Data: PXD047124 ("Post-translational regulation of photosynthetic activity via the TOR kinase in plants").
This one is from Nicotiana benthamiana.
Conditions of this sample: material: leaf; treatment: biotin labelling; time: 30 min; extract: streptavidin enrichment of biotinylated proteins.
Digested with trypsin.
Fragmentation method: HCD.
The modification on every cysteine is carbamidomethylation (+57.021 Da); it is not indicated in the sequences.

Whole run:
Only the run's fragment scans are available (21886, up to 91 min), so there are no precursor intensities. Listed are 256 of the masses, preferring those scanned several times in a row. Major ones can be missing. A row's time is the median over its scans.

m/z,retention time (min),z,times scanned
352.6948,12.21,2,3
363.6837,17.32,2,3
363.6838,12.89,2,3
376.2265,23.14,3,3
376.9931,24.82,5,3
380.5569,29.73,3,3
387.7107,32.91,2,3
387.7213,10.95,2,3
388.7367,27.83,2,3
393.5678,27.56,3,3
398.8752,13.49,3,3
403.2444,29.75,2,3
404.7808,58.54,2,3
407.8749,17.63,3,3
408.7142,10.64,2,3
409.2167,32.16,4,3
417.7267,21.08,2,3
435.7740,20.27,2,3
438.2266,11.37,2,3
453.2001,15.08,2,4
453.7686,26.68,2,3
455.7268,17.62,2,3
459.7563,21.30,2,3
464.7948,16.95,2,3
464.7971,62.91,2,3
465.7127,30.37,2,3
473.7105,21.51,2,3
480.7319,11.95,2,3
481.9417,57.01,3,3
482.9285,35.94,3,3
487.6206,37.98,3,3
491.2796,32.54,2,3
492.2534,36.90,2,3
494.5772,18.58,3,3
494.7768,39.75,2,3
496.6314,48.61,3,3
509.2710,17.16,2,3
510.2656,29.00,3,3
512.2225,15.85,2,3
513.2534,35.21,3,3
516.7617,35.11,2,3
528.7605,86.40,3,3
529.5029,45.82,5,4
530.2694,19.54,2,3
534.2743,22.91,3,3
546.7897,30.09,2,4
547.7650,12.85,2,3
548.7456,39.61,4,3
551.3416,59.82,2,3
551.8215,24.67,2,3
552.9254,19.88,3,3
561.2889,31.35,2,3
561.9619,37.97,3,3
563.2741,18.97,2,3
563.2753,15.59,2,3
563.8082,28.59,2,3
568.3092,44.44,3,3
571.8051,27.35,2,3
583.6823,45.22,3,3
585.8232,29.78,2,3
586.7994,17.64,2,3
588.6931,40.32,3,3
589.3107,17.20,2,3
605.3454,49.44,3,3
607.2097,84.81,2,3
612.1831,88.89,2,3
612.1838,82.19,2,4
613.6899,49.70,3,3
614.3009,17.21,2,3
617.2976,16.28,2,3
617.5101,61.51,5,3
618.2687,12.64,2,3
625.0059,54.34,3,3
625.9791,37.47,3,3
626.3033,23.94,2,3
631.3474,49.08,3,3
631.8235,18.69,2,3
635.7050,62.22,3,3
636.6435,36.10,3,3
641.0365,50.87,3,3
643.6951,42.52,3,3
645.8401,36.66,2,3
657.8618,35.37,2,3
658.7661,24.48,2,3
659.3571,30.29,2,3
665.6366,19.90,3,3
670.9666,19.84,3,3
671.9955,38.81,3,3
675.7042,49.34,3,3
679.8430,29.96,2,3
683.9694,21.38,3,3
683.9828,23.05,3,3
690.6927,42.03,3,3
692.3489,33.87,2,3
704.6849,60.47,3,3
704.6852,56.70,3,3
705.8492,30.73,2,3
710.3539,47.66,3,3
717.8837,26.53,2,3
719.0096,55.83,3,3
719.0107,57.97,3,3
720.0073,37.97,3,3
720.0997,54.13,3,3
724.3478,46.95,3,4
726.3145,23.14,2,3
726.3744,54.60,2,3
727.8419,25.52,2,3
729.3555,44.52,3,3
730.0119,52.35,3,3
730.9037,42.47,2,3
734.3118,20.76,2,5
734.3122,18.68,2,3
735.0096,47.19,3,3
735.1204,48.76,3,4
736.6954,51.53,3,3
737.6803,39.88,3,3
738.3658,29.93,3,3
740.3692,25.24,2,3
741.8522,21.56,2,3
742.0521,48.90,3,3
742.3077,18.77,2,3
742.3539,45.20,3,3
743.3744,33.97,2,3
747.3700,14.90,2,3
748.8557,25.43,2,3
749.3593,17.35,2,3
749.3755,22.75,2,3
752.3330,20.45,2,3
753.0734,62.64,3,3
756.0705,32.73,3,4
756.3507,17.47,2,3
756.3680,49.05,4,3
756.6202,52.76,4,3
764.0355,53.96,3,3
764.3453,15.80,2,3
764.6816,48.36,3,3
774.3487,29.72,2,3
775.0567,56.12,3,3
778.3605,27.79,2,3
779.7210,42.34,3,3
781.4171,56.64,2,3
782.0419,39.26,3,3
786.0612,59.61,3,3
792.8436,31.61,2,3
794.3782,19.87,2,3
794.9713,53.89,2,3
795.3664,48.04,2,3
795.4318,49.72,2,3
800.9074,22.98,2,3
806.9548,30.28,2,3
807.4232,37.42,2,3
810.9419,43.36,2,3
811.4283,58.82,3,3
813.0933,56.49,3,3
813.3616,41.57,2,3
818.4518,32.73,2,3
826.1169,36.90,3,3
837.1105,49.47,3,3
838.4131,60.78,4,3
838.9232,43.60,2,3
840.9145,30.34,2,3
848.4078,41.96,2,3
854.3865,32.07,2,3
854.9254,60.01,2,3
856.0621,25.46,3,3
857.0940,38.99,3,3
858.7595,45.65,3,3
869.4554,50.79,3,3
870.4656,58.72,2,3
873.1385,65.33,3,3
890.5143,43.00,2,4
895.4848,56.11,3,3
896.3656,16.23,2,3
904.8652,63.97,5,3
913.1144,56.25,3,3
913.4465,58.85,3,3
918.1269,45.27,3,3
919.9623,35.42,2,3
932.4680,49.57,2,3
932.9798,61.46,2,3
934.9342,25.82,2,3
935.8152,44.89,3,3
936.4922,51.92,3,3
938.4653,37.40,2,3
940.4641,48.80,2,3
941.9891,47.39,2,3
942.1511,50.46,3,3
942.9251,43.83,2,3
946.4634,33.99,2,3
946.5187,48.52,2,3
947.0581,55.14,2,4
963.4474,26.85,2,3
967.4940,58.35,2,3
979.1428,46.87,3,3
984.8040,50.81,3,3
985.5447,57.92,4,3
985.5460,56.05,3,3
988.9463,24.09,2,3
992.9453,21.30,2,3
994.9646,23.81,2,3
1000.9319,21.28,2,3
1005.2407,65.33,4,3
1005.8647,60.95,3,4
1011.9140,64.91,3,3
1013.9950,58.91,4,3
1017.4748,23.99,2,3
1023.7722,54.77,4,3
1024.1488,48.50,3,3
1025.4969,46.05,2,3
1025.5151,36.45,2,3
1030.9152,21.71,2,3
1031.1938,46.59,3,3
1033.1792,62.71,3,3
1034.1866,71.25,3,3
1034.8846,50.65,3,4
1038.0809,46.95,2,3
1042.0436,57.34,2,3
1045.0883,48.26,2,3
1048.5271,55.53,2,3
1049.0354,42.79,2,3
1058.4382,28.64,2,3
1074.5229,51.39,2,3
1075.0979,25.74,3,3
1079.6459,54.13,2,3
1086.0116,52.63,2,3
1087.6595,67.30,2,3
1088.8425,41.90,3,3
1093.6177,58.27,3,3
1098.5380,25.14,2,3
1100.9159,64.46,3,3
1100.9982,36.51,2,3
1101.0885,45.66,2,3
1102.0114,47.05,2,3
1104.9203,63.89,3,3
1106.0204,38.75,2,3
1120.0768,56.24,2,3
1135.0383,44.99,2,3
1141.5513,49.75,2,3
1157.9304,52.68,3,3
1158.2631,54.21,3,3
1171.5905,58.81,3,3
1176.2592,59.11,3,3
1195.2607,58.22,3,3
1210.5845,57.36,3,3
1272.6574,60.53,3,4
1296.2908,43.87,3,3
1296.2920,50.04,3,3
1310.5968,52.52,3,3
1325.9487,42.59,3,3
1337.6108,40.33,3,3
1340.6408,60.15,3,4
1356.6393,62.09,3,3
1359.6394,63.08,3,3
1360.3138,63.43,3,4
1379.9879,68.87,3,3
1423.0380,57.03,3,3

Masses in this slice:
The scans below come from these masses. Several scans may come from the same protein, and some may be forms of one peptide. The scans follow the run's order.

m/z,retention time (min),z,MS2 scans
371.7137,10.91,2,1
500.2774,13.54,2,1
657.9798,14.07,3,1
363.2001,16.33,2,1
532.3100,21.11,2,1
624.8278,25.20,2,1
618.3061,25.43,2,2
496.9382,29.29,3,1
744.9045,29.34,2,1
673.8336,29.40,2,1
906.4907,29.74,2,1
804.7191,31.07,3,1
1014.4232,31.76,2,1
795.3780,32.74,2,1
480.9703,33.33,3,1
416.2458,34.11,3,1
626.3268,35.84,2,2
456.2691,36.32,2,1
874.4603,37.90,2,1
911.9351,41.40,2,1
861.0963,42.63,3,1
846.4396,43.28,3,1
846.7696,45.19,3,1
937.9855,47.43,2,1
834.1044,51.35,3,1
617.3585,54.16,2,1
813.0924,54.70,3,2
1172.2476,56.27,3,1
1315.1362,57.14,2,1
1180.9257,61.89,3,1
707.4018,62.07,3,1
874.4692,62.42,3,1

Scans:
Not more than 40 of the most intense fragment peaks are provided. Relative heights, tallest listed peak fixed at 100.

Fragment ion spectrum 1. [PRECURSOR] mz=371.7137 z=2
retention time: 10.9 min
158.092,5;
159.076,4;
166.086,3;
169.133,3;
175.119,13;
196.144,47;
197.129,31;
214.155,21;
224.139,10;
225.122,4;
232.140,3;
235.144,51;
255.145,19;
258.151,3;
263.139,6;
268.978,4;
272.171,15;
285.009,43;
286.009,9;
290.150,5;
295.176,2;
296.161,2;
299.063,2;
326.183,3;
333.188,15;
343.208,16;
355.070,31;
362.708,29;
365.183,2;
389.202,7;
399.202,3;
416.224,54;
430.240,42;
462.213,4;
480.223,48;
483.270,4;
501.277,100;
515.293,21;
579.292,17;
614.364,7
Assignments: {"175.119": "y1", "272.171": "y2", "343.208": "y3", "430.240": "y4", "501.277": "y5", "614.364": "y6", "158.092": "y1-NH3", "255.145": "y2-NH3", "326.183": "y3-NH3", "483.270": "y5-H2O", "224.139": "b2-H2O", "225.122": "b2-NH3", "295.176": "b3-H2O", "296.161": "b3-NH3", "214.155": "a2", "362.708": "parent-H2O²⁺", "159.076": "int. AS"}
Peptide matches:
  QIASAPR (0.99)

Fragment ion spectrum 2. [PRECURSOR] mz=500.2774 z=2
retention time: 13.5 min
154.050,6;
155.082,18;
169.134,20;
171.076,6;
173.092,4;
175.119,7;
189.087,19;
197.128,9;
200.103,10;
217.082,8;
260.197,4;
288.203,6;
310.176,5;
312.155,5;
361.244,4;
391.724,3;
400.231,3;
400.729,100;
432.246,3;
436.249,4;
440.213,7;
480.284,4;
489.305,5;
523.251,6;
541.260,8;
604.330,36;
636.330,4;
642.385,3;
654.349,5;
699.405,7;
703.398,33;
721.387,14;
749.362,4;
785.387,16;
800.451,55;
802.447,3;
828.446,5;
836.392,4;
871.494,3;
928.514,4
Assignments: {"260.197": "y2", "361.244": "y3", "489.305": "y4", "604.330": "y5", "703.398": "y6", "800.451": "y7", "400.729": "y7²⁺", "871.494": "y8", "436.249": "y8²⁺", "928.514": "y9", "200.103": "b3", "391.724": "y7-H2O²⁺", "169.134": "int. PV-CO", "197.128": "int. PV", "312.155": "int. PVD", "440.213": "int. PVDQ", "541.260": "int. PVDQT", "654.349": "int. PVDQTI"}
Peptide matches:
  AGAPVDQTIK (0.99)

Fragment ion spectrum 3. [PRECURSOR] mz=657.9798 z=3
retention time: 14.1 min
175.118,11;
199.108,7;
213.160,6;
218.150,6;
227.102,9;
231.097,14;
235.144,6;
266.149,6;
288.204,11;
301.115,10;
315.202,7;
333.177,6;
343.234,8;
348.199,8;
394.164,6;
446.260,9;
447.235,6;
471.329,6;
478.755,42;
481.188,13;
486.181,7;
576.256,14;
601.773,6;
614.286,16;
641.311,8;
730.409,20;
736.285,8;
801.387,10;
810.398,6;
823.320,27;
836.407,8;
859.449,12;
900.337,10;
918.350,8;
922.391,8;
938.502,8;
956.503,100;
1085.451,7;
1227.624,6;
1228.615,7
Assignments: none made
Peptide matches: no peptide assigned

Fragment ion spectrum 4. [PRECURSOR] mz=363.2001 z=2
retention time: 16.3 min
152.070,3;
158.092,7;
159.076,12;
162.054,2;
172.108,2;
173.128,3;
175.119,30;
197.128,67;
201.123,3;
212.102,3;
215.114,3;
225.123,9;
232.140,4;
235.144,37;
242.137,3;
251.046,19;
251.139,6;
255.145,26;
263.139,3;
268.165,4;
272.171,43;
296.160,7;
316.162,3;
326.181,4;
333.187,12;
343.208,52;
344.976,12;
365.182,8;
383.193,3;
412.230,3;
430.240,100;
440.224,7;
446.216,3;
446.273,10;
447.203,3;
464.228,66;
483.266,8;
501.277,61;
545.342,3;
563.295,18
Compared with scan 1, this peptide measures about 17.03 Da lighter. Shared peaks include scan 1's y1, y2, y3, y4 and y5.
Assignments: {"175.119": "y1", "272.171": "y2", "343.208": "y3", "430.240": "y4", "501.277": "y5", "251.139": "y5²⁺", "225.123": "b2", "296.160": "b3", "383.193": "b4", "158.092": "y1-NH3", "255.145": "y2-NH3", "326.181": "y3-NH3", "412.230": "y4-H2O", "483.266": "y5-H2O", "242.137": "y5-H2O²⁺", "365.182": "b4-H2O", "197.128": "a2", "268.165": "a3", "159.076": "int. AS"}
Peptide matches:
  [Gln->pyro-Glu]-QIASAPR (0.99)

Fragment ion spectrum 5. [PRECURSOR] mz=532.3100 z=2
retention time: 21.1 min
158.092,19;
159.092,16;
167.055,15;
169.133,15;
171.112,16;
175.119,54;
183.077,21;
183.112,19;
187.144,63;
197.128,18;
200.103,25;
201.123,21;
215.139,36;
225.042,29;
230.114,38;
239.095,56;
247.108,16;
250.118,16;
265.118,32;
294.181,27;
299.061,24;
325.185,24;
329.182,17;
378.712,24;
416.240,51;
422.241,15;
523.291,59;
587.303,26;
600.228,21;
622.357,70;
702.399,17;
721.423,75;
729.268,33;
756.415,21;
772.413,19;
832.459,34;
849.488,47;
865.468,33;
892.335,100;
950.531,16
Assignments: {"294.181": "y2", "422.241": "y3", "523.291": "y4", "622.357": "y5", "721.423": "y6", "849.488": "y7", "950.531": "y8", "215.139": "b2", "832.459": "y7-NH3", "416.240": "y7-H2O²⁺", "197.128": "b2-H2O", "325.185": "b3-H2O", "187.144": "a2", "183.112": "int. VT-H2O", "201.123": "int. VT", "230.114": "int. TQ", "329.182": "int. TQV"}
Peptide matches:
  LTQVVTQFK (0.99)

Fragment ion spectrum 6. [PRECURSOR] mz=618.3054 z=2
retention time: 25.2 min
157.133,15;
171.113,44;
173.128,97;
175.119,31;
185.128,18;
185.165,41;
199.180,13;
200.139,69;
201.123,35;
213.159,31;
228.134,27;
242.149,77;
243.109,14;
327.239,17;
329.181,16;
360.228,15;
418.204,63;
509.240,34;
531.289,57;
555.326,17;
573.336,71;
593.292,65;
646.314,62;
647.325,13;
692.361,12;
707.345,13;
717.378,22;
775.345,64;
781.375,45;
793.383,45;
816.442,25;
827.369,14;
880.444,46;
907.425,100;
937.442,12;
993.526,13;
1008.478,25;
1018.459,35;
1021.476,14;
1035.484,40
Assignments: {"175.119": "y1", "418.204": "y4", "531.289": "y5", "646.314": "y6", "793.383": "y7", "907.425": "y8", "1035.484": "y9", "201.123": "b2", "329.181": "b3", "1018.459": "y9-NH3", "509.240": "y9-H2O²⁺", "173.128": "a2", "171.113": "int. IG", "242.149": "int. LQ", "243.109": "int. QN"}
Peptide matches:
  SLQNFDIGGER (0.99)
Probable second peptide in the scan: NIANMVPAYDK/2 at m/z 618.31, with b2 228.134, y5 593.292, y6 692.361, y8 937.442, y9 1008.478

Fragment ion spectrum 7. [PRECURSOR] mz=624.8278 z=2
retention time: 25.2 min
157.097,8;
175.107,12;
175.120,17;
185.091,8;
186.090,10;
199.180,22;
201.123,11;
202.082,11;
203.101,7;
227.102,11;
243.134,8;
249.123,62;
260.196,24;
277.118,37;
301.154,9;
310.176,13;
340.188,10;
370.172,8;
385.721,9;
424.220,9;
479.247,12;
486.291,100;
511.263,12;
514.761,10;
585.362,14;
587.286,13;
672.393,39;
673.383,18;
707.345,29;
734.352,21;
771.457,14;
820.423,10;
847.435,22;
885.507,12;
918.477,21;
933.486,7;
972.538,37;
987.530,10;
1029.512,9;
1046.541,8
Assignments: {"260.196": "y2", "486.291": "y4", "585.362": "y5", "672.393": "y6", "771.457": "y7", "885.507": "y8", "972.538": "y9", "277.118": "b2", "249.123": "a2", "202.082": "int. SN", "227.102": "int. PE", "243.134": "int. EI", "340.188": "int. PEI"}
Peptide matches:
  FESNVSVPEIK (0.99)

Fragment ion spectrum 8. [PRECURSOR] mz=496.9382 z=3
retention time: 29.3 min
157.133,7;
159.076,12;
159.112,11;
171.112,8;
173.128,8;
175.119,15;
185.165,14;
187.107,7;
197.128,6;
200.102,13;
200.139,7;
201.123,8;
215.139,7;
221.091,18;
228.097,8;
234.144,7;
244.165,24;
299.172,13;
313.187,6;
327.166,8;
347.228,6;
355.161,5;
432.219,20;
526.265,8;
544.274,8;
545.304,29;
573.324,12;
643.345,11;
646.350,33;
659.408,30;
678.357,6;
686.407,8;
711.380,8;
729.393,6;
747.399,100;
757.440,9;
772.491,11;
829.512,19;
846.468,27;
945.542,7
Assignments: {"175.119": "y1", "432.219": "y3", "545.304": "y4", "646.350": "y5", "747.399": "y6", "846.468": "y7", "945.542": "y8", "159.076": "b2", "544.274": "b6", "643.345": "b7", "729.393": "y6-H2O", "228.097": "b3-H2O", "327.166": "b4-H2O", "526.265": "b6-H2O", "159.112": "int. SV-CO", "171.112": "int. VA", "173.128": "int. VT-CO", "187.107": "int. SV", "197.128": "int. TL-H2O", "200.102": "int. AQ", "201.123": "int. VT", "215.139": "int. TL", "299.172": "int. VAQ"}
Peptide matches:
  ASSVAQVVTTLQER (0.99)
Probable second peptide in the scan: YGLGAAILSK/2 at m/z 496.79, with b2 221.091, y2 234.144, y3 347.228, y7 659.408, y8 772.491, y9 829.512

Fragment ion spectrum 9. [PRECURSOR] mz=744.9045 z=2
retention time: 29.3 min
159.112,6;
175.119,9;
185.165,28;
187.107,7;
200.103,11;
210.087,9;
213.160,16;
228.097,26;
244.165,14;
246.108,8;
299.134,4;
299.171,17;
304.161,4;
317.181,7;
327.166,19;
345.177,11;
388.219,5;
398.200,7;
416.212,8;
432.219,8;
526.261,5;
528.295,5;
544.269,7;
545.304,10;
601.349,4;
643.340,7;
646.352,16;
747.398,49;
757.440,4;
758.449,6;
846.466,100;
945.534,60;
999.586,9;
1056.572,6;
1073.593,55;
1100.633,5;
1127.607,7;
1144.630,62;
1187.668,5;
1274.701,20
Same neutral mass as scan 8, in a different charge state and at about the same time. Recurring here: that scan's b7, y1, y3, y4, y5, y6, y7 and y8.
Assignments: {"175.119": "y1", "304.161": "y2", "432.219": "y3", "545.304": "y4", "646.352": "y5", "747.398": "y6", "846.466": "y7", "945.534": "y8", "1073.593": "y9", "1144.630": "y10", "246.108": "b3", "345.177": "b4", "416.212": "b5", "544.269": "b6", "643.340": "b7", "1056.572": "y9-NH3", "528.295": "y9-H2O²⁺", "1127.607": "y10-NH3", "228.097": "b3-H2O", "327.166": "b4-H2O", "398.200": "b5-H2O", "526.261": "b6-H2O", "317.181": "a4", "388.219": "a5", "159.112": "int. SV-CO", "187.107": "int. SV", "200.103": "int. AQ", "299.171": "int. VAQ"}
Peptide matches:
  ASSVAQVVTTLQER (0.99)

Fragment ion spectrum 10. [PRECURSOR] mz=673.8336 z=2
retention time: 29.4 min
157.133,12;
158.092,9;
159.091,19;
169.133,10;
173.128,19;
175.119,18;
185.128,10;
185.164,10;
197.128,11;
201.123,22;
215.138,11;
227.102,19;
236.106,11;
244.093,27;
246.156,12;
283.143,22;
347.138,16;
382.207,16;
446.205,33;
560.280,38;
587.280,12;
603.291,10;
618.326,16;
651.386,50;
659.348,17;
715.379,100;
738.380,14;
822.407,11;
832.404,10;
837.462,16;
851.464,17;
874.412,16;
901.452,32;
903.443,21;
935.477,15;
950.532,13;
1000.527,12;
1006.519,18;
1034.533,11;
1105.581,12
Assignments: {"832.404": "y8", "903.443": "y9", "185.128": "b2", "157.133": "a2"}
Peptide matches:
  AIMQAAEEVAEGK (0.90)

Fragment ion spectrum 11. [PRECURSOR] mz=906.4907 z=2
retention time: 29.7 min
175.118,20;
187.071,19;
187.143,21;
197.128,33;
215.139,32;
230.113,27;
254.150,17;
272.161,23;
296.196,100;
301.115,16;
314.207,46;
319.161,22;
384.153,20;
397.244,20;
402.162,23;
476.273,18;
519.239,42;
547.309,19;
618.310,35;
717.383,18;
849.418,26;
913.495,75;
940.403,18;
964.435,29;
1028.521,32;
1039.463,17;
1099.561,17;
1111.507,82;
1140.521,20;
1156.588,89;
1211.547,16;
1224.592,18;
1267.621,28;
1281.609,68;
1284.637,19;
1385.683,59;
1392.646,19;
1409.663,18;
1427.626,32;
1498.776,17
Assignments: {"319.161": "y3", "519.239": "y5", "618.310": "y6", "717.383": "y7", "913.495": "y9", "1028.521": "y10", "1099.561": "y11", "1156.588": "y12", "1284.637": "y13", "1385.683": "y14", "1498.776": "y15", "215.139": "b2", "314.207": "b3", "1267.621": "y13-NH3", "197.128": "b2-H2O", "296.196": "b3-H2O", "187.143": "a2", "187.071": "int. AD", "230.113": "int. TQ"}
Peptide matches:
  ITVITQGADPVVVAEDGK (0.99)

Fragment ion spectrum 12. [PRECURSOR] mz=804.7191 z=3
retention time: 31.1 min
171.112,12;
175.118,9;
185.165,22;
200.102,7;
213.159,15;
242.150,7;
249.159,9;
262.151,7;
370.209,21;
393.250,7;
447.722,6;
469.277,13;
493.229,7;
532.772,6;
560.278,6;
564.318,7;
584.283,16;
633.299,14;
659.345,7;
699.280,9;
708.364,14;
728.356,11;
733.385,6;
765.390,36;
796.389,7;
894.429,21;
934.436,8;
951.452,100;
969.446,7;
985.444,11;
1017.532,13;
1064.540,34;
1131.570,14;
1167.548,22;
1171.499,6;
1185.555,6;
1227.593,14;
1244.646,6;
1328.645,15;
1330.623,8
Assignments: {"393.250": "y3", "564.318": "y5", "708.364": "y7", "765.390": "y8", "894.429": "y9", "447.722": "y9²⁺", "951.452": "y10", "1064.540": "y11", "532.772": "y11²⁺", "1227.593": "y12", "1328.645": "y13", "171.112": "b2", "242.150": "b3", "370.209": "b4", "469.277": "b5", "728.356": "b8", "985.444": "b10", "1185.555": "b12", "934.436": "y10-NH3", "1167.548": "b12-H2O", "1330.623": "b13-H2O", "200.102": "int. AQ"}
Peptide matches:
  VAAQVDSGPCVTYIGEGGSGNFVK (0.99)

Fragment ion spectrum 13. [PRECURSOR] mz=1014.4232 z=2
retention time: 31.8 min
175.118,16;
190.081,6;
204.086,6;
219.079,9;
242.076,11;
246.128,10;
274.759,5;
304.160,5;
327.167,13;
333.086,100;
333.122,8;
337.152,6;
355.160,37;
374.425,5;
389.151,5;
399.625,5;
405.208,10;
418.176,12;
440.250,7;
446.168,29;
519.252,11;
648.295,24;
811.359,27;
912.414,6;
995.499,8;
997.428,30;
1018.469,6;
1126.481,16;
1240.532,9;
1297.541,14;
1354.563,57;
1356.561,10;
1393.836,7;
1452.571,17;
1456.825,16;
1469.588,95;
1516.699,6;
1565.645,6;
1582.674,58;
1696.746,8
Assignments: {"175.118": "y1", "304.160": "y2", "405.208": "y3", "519.252": "y4", "648.295": "y5", "811.359": "y6", "997.428": "y7", "1126.481": "y8", "1297.541": "y10", "1354.563": "y11", "1469.588": "y12", "1582.674": "y13", "333.086": "b3", "446.168": "b4", "1452.571": "y12-NH3", "1565.645": "y13-NH3", "418.176": "a4", "389.151": "int. DCI"}
Peptide matches:
  GDCIIDGGNEWYENTER (0.99)

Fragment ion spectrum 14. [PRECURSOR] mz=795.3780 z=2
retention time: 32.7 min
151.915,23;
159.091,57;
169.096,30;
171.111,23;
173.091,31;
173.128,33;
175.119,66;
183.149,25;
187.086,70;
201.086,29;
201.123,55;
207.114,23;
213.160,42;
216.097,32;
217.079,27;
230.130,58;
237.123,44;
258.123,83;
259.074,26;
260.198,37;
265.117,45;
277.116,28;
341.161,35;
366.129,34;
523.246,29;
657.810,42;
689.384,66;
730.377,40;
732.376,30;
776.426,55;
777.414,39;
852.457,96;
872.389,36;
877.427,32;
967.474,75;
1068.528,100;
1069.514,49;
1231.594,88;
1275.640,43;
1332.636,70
Assignments: {"260.198": "y2", "689.384": "y7", "852.457": "y8", "967.474": "y9", "1068.528": "y10", "1231.594": "y11", "1332.636": "y12", "258.123": "b2", "657.810": "y12-H2O²⁺", "341.161": "b3-H2O", "230.130": "a2", "213.160": "int. VL", "216.097": "int. GSA", "237.123": "int. TY-CO", "265.117": "int. TY", "159.091": "immonium W"}
Peptide matches:
  AWTYTDYGSADVLK (0.99)

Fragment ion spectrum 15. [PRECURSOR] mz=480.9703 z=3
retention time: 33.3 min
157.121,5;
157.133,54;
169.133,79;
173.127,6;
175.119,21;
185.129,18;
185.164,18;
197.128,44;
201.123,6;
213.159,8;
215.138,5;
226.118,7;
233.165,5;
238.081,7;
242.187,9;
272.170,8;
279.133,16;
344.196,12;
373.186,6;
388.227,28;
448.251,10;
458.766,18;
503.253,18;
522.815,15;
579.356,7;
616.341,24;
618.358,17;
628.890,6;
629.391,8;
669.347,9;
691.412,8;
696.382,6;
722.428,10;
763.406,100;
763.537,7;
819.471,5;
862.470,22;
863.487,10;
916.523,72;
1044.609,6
Assignments: {"691.412": "y6", "819.471": "y7", "916.523": "y8", "458.766": "y8²⁺", "1044.609": "y9", "522.815": "y9²⁺", "579.356": "y10²⁺", "628.890": "y11²⁺", "185.129": "b2", "242.187": "y2-H2O", "157.133": "a2", "373.186": "int. PQF", "629.391": "y11²⁺+i"}
Peptide matches:
  ALVLKPQFVQGIK (0.75)
  anything else (0.25)

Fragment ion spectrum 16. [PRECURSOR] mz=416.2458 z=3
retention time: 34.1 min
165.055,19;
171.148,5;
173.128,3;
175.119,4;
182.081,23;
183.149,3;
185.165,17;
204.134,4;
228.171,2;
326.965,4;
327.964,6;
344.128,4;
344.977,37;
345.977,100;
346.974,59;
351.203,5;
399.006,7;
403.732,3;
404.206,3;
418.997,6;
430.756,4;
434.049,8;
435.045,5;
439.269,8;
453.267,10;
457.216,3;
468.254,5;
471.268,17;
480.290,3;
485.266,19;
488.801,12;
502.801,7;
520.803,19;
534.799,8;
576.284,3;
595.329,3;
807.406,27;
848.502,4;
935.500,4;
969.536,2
Assignments: {"204.134": "y2", "351.203": "y3", "595.329": "y5", "807.406": "y7", "404.206": "y7²⁺", "935.500": "y8", "468.254": "y8²⁺", "185.165": "a2"}
Peptide matches:
  LVVKPDMLFGK (0.90)

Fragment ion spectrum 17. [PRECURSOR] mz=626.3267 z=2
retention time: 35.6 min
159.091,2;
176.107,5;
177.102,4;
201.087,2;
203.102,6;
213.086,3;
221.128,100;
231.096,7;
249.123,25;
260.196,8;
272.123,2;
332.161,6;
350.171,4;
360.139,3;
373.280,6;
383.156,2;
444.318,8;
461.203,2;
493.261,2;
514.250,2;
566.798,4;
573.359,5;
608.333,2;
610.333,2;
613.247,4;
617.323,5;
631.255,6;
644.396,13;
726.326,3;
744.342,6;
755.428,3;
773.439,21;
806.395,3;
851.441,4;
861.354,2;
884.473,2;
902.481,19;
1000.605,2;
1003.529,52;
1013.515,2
Assignments: {"260.196": "y2", "373.280": "y3", "444.318": "y4", "573.359": "y5", "644.396": "y6", "773.439": "y7", "902.481": "y8", "1003.529": "y9", "249.123": "b2", "350.171": "b3", "755.428": "y7-H2O", "884.473": "y8-H2O", "493.261": "y9-H2O²⁺", "566.798": "y10-H2O²⁺", "332.161": "b3-H2O", "461.203": "b4-H2O", "861.354": "b8-H2O", "221.128": "a2", "617.323": "parent-H2O²⁺", "201.087": "int. EA", "203.102": "int. TE-CO", "213.086": "int. TE-H2O", "231.096": "int. TE", "272.123": "int. AEA", "360.139": "int. TEE"}
Peptide matches:
  TFTEEAEALLK (0.99)

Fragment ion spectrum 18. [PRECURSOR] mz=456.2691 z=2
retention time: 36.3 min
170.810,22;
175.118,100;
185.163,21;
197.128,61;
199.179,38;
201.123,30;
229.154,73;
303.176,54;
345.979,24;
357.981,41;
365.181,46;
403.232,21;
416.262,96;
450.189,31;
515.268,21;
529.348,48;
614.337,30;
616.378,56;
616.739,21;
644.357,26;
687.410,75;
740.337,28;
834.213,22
Assignments: {"175.118": "y1", "303.176": "y2", "416.262": "y3", "529.348": "y4", "616.378": "y5", "687.410": "y6", "365.181": "b4-H2O", "197.128": "a2", "201.123": "int. SL"}
Peptide matches:
  [Gln->pyro-Glu]-QIASLLQR (0.99)

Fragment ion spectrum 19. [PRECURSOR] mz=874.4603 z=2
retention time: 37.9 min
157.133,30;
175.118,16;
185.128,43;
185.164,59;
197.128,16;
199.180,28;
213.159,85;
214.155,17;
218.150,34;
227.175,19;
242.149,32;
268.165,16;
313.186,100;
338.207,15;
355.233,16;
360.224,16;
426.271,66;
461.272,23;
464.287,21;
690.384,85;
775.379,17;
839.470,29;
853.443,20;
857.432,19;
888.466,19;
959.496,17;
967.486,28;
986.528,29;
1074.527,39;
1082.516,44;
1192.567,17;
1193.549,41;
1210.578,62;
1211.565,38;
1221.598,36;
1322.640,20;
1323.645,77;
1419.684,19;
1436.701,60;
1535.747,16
Assignments: {"775.379": "y6", "888.466": "y7", "959.496": "y8", "1074.527": "y9", "1221.598": "y10", "1322.640": "y11", "1436.701": "y12", "1535.747": "y13", "213.159": "b2", "426.271": "b4", "185.164": "a2"}
Peptide matches:
  VLVNTFDALEQEELK (0.99)

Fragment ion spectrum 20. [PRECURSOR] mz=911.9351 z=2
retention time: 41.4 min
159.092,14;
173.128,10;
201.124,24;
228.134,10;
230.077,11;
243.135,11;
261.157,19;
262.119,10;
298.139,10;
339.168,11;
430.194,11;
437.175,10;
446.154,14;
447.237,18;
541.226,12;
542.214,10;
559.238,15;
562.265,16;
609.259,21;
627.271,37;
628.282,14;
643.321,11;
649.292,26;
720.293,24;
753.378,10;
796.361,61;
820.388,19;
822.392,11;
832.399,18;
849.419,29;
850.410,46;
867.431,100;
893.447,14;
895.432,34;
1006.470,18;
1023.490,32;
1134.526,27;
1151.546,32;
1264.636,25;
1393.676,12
Assignments: {"261.157": "y2", "447.237": "y3", "562.265": "y4", "649.292": "y5", "796.361": "y6", "895.432": "y7", "1023.490": "y8", "1151.546": "y9", "1264.636": "y10", "1393.676": "y11", "201.124": "b2", "430.194": "b4", "559.238": "b5", "1006.470": "y8-NH3", "1134.526": "y9-NH3", "298.139": "b3-NH3", "541.226": "b5-H2O", "542.214": "b5-NH3", "173.128": "a2", "228.134": "int. QV", "230.077": "int. ND", "243.135": "int. EL", "446.154": "int. SNDE", "159.092": "immonium W"}
Peptide matches:
  LSNDELQQVFSDWNK (0.99)

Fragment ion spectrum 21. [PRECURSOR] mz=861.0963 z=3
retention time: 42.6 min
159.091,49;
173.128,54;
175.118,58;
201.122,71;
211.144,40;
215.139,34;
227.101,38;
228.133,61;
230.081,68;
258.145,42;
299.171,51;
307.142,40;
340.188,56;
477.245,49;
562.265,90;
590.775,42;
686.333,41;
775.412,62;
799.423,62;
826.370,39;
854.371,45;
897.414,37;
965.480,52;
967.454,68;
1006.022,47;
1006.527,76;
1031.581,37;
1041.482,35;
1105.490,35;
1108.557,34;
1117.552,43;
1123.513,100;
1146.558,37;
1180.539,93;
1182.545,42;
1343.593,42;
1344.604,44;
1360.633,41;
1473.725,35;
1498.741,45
Assignments: {"307.142": "y2", "477.245": "y4", "826.370": "y7", "897.414": "y8", "1123.513": "y10", "562.265": "y10²⁺", "1180.539": "y11", "590.775": "y11²⁺", "1343.593": "y12", "201.122": "b2", "258.145": "b3", "686.333": "b7", "799.423": "b8", "1105.490": "y10-H2O", "967.454": "y18-H2O²⁺", "173.128": "a2", "211.144": "int. IP", "227.101": "int. PE", "340.188": "int. PIE", "1344.604": "y12+i"}
Peptide matches:
  SLGEEIGIPIEVYGPEATM[Oxidation]TGICK picked at isotope +1 (0.90)

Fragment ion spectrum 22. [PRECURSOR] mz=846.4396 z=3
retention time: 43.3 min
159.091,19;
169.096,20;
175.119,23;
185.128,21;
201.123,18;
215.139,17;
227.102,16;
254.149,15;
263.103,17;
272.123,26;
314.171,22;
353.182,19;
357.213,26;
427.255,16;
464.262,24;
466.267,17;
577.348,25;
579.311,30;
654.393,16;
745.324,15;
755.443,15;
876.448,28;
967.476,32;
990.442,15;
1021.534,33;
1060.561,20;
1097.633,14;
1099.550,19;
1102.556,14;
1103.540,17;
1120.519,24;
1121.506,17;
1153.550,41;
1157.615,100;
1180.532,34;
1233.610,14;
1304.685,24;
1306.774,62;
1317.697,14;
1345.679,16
Assignments: {"876.448": "y8", "1060.561": "y10", "1157.615": "y11", "579.311": "y11²⁺", "1304.685": "y12", "990.442": "b9-NH3"}
Peptide matches:
  LYQMQANGTLLFPAINVNDSVTK (0.60)
  anything else (0.40)

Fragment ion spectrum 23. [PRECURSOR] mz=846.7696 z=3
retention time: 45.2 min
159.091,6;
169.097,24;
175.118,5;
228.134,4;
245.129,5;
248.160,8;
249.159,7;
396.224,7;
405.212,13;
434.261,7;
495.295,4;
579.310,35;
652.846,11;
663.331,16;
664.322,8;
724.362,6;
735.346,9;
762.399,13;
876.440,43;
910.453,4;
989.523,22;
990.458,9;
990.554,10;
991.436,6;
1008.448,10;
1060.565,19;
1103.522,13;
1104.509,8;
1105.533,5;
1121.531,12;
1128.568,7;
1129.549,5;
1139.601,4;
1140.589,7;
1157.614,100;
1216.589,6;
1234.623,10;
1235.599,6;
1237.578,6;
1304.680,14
Assignments: {"248.160": "y2", "434.261": "y4", "663.331": "y6", "762.399": "y7", "876.440": "y8", "989.523": "y9", "1060.565": "y10", "1157.614": "y11", "579.310": "y11²⁺", "1304.680": "y12", "652.846": "y12²⁺", "405.212": "b3", "735.346": "b6", "1008.448": "b9", "1121.531": "b10", "1234.623": "b11", "1139.601": "y11-H2O", "1140.589": "y11-NH3", "1103.522": "b10-H2O", "1104.509": "b10-NH3", "1216.589": "b11-H2O", "249.159": "a2", "169.097": "int. PA", "228.134": "int. IN", "245.129": "int. FP", "396.224": "int. PAIN", "495.295": "int. PAINV"}
Peptide matches:
  LYQMQAN[Deamidated]GTLLFPAINVNDSVTK (0.95)

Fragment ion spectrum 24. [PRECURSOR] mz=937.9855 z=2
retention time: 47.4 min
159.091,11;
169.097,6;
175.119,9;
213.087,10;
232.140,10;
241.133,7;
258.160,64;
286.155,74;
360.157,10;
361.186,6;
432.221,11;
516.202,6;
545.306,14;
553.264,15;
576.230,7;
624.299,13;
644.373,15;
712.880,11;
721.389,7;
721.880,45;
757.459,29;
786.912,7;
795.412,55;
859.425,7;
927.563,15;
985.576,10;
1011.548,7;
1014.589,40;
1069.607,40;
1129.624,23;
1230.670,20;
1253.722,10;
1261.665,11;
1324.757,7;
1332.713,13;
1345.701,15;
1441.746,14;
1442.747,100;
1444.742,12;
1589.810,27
Assignments: {"175.119": "y1", "232.140": "y2", "361.186": "y3", "432.221": "y4", "545.306": "y5", "644.373": "y6", "757.459": "y7", "927.563": "y9", "1014.589": "y10", "1129.624": "y11", "1230.670": "y12", "1345.701": "y13", "1442.747": "y14", "721.880": "y14²⁺", "1589.810": "y15", "795.412": "y15²⁺", "286.155": "b2", "712.880": "y14-H2O²⁺", "258.160": "a2", "213.087": "int. PD", "360.157": "int. FPD", "159.091": "immonium W"}
Peptide matches:
  WVFPDTN[Deamidated]SGIIVLAEGR (0.99)

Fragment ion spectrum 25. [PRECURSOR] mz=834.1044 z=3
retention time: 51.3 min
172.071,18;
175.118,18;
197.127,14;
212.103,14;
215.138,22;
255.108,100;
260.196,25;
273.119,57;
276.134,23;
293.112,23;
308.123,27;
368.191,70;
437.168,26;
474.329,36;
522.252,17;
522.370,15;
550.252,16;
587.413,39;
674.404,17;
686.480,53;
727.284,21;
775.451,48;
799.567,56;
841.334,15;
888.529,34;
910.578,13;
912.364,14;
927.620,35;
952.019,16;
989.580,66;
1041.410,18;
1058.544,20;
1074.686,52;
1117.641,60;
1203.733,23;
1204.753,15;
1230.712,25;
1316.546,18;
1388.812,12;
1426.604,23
Assignments: {"260.196": "y2", "474.329": "y4", "587.413": "y5", "686.480": "y6", "799.567": "y7", "927.620": "y8", "1074.686": "y9", "1203.733": "y10", "1388.812": "y12", "952.019": "y17²⁺", "172.071": "b2", "273.119": "b3", "1426.604": "b14", "255.108": "b3-H2O", "368.191": "b4-H2O", "197.127": "int. TI-H2O", "212.103": "int. PN", "215.138": "int. TI", "276.134": "int. FQ"}
Peptide matches:
  NGTIPDPNSTDNAEFQLVLTIIK (0.99)

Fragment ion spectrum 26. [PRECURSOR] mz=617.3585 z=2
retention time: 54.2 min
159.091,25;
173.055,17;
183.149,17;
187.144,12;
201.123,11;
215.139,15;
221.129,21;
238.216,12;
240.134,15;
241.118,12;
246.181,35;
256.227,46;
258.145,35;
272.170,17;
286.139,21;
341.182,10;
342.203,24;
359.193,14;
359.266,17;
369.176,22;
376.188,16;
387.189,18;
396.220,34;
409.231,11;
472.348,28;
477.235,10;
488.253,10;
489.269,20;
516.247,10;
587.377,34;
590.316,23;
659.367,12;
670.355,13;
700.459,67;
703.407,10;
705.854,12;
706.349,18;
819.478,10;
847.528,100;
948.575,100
Assignments: {"246.181": "y2", "359.266": "y3", "472.348": "y4", "587.377": "y5", "700.459": "y6", "847.528": "y7", "948.575": "y8", "173.055": "b2", "286.139": "b3", "387.189": "b4", "369.176": "b4-H2O", "516.247": "b5-H2O", "258.145": "a3", "359.193": "a4", "187.144": "int. LT-CO", "215.139": "int. LT", "342.203": "int. LDL", "376.188": "int. FLD", "477.235": "int. TFLD", "489.269": "int. FLDL"}
Peptide matches:
  N[Deamidated]GLTFLDLIVK (0.99)

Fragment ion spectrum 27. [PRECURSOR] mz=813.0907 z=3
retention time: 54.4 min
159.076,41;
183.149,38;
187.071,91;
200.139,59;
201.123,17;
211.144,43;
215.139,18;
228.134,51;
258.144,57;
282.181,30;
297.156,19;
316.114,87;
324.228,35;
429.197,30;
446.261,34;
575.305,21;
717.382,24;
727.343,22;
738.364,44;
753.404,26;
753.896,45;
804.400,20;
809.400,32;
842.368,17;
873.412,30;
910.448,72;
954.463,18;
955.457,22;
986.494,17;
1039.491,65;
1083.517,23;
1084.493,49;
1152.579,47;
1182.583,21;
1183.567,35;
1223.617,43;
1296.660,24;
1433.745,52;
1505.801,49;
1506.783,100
Assignments: {"446.261": "y4", "575.305": "y5", "738.364": "y6", "809.400": "y7", "910.448": "y8", "1039.491": "y9", "1152.579": "y10", "1223.617": "y11", "1433.745": "y13", "717.382": "y13²⁺", "228.134": "b2", "804.400": "b8", "258.144": "y2-H2O", "297.156": "b3-H2O", "873.412": "b9-H2O", "986.494": "b10-H2O", "200.139": "a2", "159.076": "int. AS", "183.149": "int. LP-CO", "187.071": "int. EG", "201.123": "int. LS", "211.144": "int. LP", "282.181": "int. PLA", "324.228": "int. LPL", "429.197": "int. EGLE"}
Peptide matches:
  NLSFAEAASLPLAIETAYEGLEK (0.99)

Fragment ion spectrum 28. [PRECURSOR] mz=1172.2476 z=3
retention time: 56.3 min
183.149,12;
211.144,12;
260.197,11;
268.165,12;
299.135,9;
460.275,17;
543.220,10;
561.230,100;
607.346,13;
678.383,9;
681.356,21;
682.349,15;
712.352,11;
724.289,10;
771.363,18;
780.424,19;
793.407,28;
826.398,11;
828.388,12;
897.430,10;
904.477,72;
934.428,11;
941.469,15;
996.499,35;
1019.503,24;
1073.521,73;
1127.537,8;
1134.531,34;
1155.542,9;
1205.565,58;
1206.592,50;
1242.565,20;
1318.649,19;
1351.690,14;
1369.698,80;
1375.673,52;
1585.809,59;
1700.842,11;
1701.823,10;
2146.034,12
Assignments: {"260.197": "y2", "460.275": "y4", "607.346": "y5", "678.383": "y6", "904.477": "y8", "1019.503": "y9", "1134.531": "y10", "1205.565": "y11", "1318.649": "y12", "1375.673": "y13", "1585.809": "y15", "793.407": "y15²⁺", "1700.842": "y16", "2146.034": "y21", "1073.521": "y21²⁺", "681.356": "b8", "780.424": "b9", "996.499": "b11", "1369.698": "b14", "1351.690": "b14-H2O", "183.149": "int. PL-CO", "211.144": "int. PL", "268.165": "int. GPL", "299.135": "int. PGGS", "561.230": "int. PGGSFD"}
Peptide matches:
  VAGGPLGEVTDPLYPGGSFDPLGLADDPEAFAELK (0.90)

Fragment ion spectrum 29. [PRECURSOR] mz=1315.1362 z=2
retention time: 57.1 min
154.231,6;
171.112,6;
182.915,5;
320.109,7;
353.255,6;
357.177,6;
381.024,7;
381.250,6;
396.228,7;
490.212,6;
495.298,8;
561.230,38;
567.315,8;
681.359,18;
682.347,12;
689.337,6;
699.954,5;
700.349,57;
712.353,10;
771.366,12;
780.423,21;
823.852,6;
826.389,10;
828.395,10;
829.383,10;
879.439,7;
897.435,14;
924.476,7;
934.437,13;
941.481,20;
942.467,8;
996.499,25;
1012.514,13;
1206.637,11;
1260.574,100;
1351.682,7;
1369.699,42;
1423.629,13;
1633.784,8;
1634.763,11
Relative to scan 28, the neutral mass is about 885.46 Da lighter. The peaks in common include that scan's b8, b9, b11 and b14. Shifted by that mass: scan 28's y11 to 320.109 (y3 here), y13 to 490.212 (y5 here), y15 to 700.349 (y7 here), y21 to 1260.574 (y13 here).
Assignments: {"320.109": "y3", "490.212": "y5", "700.349": "y7", "1260.574": "y13", "1423.629": "y14", "1633.784": "y16", "171.112": "b2", "495.298": "b6", "681.359": "b8", "780.423": "b9", "996.499": "b11", "1206.637": "b13", "1369.699": "b14", "682.347": "y7-H2O", "1351.682": "b14-H2O", "357.177": "int. GLAD", "381.250": "int. PLGL", "561.230": "int. PGGSFD", "567.315": "int. PLGLAD"}
Peptide matches:
  VAGGPLGEVTDPLYPGGSFDPLGLADD (0.90)

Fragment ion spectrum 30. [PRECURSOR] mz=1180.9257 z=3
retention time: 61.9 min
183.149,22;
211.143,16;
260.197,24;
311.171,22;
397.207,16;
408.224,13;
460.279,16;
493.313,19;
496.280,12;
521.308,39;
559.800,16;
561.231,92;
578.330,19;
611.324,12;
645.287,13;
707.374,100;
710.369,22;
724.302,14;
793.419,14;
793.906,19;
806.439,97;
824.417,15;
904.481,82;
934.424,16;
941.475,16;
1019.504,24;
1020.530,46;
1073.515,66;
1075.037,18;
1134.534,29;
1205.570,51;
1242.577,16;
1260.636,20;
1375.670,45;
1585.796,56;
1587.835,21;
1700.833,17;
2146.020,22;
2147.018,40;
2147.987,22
Assignments: {"260.197": "y2", "460.279": "y4", "904.481": "y8", "1019.504": "y9", "1134.534": "y10", "1205.570": "y11", "1375.670": "y13", "1585.796": "y15", "793.419": "y15²⁺", "1700.833": "y16", "2146.020": "y21", "1073.515": "y21²⁺", "311.171": "b4", "408.224": "b5", "521.308": "b6", "578.330": "b7", "707.374": "b8", "806.439": "b9", "493.313": "a6", "183.149": "int. PL-CO", "211.143": "int. PL", "397.207": "int. PLGE", "561.231": "int. PGGSFD", "645.287": "int. PEAFAE", "2147.018": "y21+i"}
Peptide matches:
  [Delta:H(2)C(2)]-VAGGPLGEVTDPLYPGGSFDPLGLADDPEAFAELK (0.40)
  anything else (0.60)

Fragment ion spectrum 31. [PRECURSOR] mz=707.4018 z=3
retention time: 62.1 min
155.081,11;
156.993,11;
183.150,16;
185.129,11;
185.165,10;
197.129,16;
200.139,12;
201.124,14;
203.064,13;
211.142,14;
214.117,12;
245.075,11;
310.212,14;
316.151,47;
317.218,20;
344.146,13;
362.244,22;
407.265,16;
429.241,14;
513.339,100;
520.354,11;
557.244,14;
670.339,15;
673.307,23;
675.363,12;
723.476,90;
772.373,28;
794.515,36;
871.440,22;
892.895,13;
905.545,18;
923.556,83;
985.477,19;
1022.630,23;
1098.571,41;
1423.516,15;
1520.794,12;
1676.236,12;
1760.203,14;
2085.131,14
Assignments: {"317.218": "y3", "513.339": "y5", "723.476": "y7", "362.244": "y7²⁺", "794.515": "y8", "923.556": "y9", "1022.630": "y10", "203.064": "b2", "316.151": "b3", "429.241": "b4", "673.307": "b6", "772.373": "b7", "871.440": "b8", "985.477": "b9", "1098.571": "b10", "905.545": "y9-H2O", "183.150": "int. PL-CO", "197.129": "int. PV", "211.142": "int. PL", "214.117": "int. VN", "245.075": "int. DE", "310.212": "int. LPV", "344.146": "int. DEV", "407.265": "int. PLPV", "520.354": "int. PLPVL"}
Peptide matches:
  SDLLDEVVNLVEAPLPVLGK (0.99)

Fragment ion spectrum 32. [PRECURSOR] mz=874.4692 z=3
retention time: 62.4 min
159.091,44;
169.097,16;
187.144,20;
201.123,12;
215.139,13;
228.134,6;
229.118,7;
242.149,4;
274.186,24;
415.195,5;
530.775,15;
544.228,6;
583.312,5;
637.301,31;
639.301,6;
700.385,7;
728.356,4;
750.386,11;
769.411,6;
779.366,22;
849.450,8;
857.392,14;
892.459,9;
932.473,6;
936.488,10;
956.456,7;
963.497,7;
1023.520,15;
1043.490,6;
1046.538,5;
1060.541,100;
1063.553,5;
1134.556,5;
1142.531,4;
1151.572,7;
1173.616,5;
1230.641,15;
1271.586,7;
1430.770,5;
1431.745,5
Assignments: {"274.186": "y2", "779.366": "y7", "892.459": "y8", "963.497": "y9", "1060.541": "y10", "530.775": "y10²⁺", "1173.616": "y11", "1230.641": "y12", "1430.770": "y14", "1046.538": "y20²⁺", "215.139": "b2", "700.385": "b7", "1063.553": "b10", "583.312": "b6-H2O", "769.411": "b8-H2O", "932.473": "b9-H2O", "1431.745": "b14-NH3", "187.144": "a2", "169.097": "int. PA", "201.123": "int. SL", "242.149": "int. LQ"}
Peptide matches:
  TILDSAVSYLQSLGIPAIGFEGDVR (0.99)
Probable second peptide in the scan: DIWPSTEEIAEVVQSSVLPDMFK/3 at m/z 874.10, with b2 229.118, b3 415.195, y5 637.301, y6 750.386, y7 849.450, y8 936.488, y9 1023.520, b10 1142.531, y10 1151.572

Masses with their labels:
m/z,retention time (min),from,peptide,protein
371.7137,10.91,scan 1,QIASAPR,psaC
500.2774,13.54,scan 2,AGAPVDQTIK,"6-phosphogluconate dehydrogenase, decarboxylating (A0A1U7W529)"
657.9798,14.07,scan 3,unassigned,-
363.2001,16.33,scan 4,[Gln->pyro-Glu]-QIASAPR,psaC
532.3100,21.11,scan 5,LTQVVTQFK,Eukaryotic translation initiation factor 5B (A0A1U7XD98)
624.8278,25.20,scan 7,FESNVSVPEIK,2-methylene-furan-3-one reductase (A0A1S3X5Z4)
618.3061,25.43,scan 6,SLQNFDIGGER,fumarate hydratase (A0A1U7WUB3)
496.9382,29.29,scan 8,ASSVAQVVTTLQER,atpA
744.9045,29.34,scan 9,ASSVAQVVTTLQER,atpA
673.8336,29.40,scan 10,AIMQAAEEVAEGK,fumarate hydratase (A0A1U7WUB3)
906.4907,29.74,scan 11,ITVITQGADPVVVAEDGK,Adenosine kinase (A0A1U7X455)
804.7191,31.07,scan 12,VAAQVDSGPCVTYIGEGGSGNFVK,"6-phosphogluconate dehydrogenase, decarboxylating (A0A1U7W529)"
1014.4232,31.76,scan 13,GDCIIDGGNEWYENTER,"6-phosphogluconate dehydrogenase, decarboxylating (A0A1U7W529)"
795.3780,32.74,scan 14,AWTYTDYGSADVLK,a variant or close relative of 2-methylene-furan-3-one reductase (A0A1S3X5Z4)
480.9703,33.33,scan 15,ALVLKPQFVQGIK (uncertain),-
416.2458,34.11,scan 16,LVVKPDMLFGK,ATP citrate synthase (A0A1S3YHK3)
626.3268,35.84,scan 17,TFTEEAEALLK,atpA
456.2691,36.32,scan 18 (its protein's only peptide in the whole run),[Gln->pyro-Glu]-QIASLLQR,fructose-bisphosphatase (A0A1U7X1T0) (rests on one peptide)
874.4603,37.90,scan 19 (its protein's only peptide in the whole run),VLVNTFDALEQEELK,Glycosyltransferase (A0A1U7XDU9) (rests on one peptide)
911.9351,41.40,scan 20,LSNDELQQVFSDWNK,"6-phosphogluconate dehydrogenase, decarboxylating (A0A1U7W529)"
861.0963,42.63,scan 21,SLGEEIGIPIEVYGPEATM[Oxidation]TGICK picked at isotope +1,ATP citrate synthase (A0A1S3YHK3)
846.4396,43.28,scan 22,LYQMQANGTLLFPAINVNDSVTK (uncertain),"SAHH, if the peptide is right"
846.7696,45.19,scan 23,LYQMQAN[Deamidated]GTLLFPAINVNDSVTK,SAHH
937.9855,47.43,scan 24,WVFPDTN[Deamidated]SGIIVLAEGR,SAHH
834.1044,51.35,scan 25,NGTIPDPNSTDNAEFQLVLTIIK,SAHH
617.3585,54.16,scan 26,N[Deamidated]GLTFLDLIVK,UTP--glucose-1-phosphate uridylyltransferase (A0A1U7VPA2)
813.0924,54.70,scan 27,NLSFAEAASLPLAIETAYEGLEK,2-methylene-furan-3-one reductase (A0A1S3X5Z4)
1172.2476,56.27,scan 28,VAGGPLGEVTDPLYPGGSFDPLGLADDPEAFAELK,CAB7
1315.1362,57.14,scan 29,VAGGPLGEVTDPLYPGGSFDPLGLADD,CAB7
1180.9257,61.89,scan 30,[Delta:H(2)C(2)]-VAGGPLGEVTDPLYPGGSFDPLGLADDPEAFAELK (only a guess),"CAB7, if the peptide is right"
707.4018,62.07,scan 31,SDLLDEVVNLVEAPLPVLGK,"Glycine--tRNA ligase, chloroplastic/mitochondrial 2 isoform X1 (A0AC58TCG2)"
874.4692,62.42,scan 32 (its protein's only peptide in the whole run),TILDSAVSYLQSLGIPAIGFEGDVR,"2,4-dienoyl-CoA reductase [(3E)-enoyl-CoA-producing] (A0A1U7VTZ2) (rests on one peptide)"

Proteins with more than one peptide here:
- Scans 2, 12, 13 and 20: 4 peptides of 6-phosphogluconate dehydrogenase, decarboxylating (LOC104223882, A0A1U7W529, Nicotiana sylvestris). These scans cover residues 80-89, 98-114, 163-186 and 213-227 of its 484 residues.
- Scans 6 and 10: 2 peptides of fumarate hydratase (LOC104227687, A0A1U7WUB3, Nicotiana sylvestris). These scans cover residues 58-68 and 102-114 of its 493 residues.
- Scans 7, 14 and 27: 3 peptides of 2-methylene-furan-3-one reductase (LOC107761424, A0A1S3X5Z4, Nicotiana tabacum) or of its close relatives.
- Scans 8, 9 and 17: 2 peptides of ATP synthase subunit alpha, chloroplastic (atpA, Q3C1H4, Nicotiana sylvestris). These scans cover residues 203-216 and 481-491 of its 507 residues.
- Scans 16 and 21: 2 peptides of ATP citrate synthase (LOC107776338, A0A1S3YHK3, Nicotiana tabacum). These scans cover residues 55-65 and 390-413 of its 423 residues.
- Scans 23, 24 and 25: 3 peptides of Adenosylhomocysteinase (SAHH, P68172, Nicotiana sylvestris). These scans cover residues 160-182, 213-235 and 378-394 of its 485 residues. Scan 22 may belong here too.
- Scans 28 and 29: 2 peptides of Chlorophyll a-b binding protein 7, chloroplastic (CAB7, P27491, Nicotiana tabacum). These scans cover residues 178-212 of its 267 residues. Scan 30 may belong here too.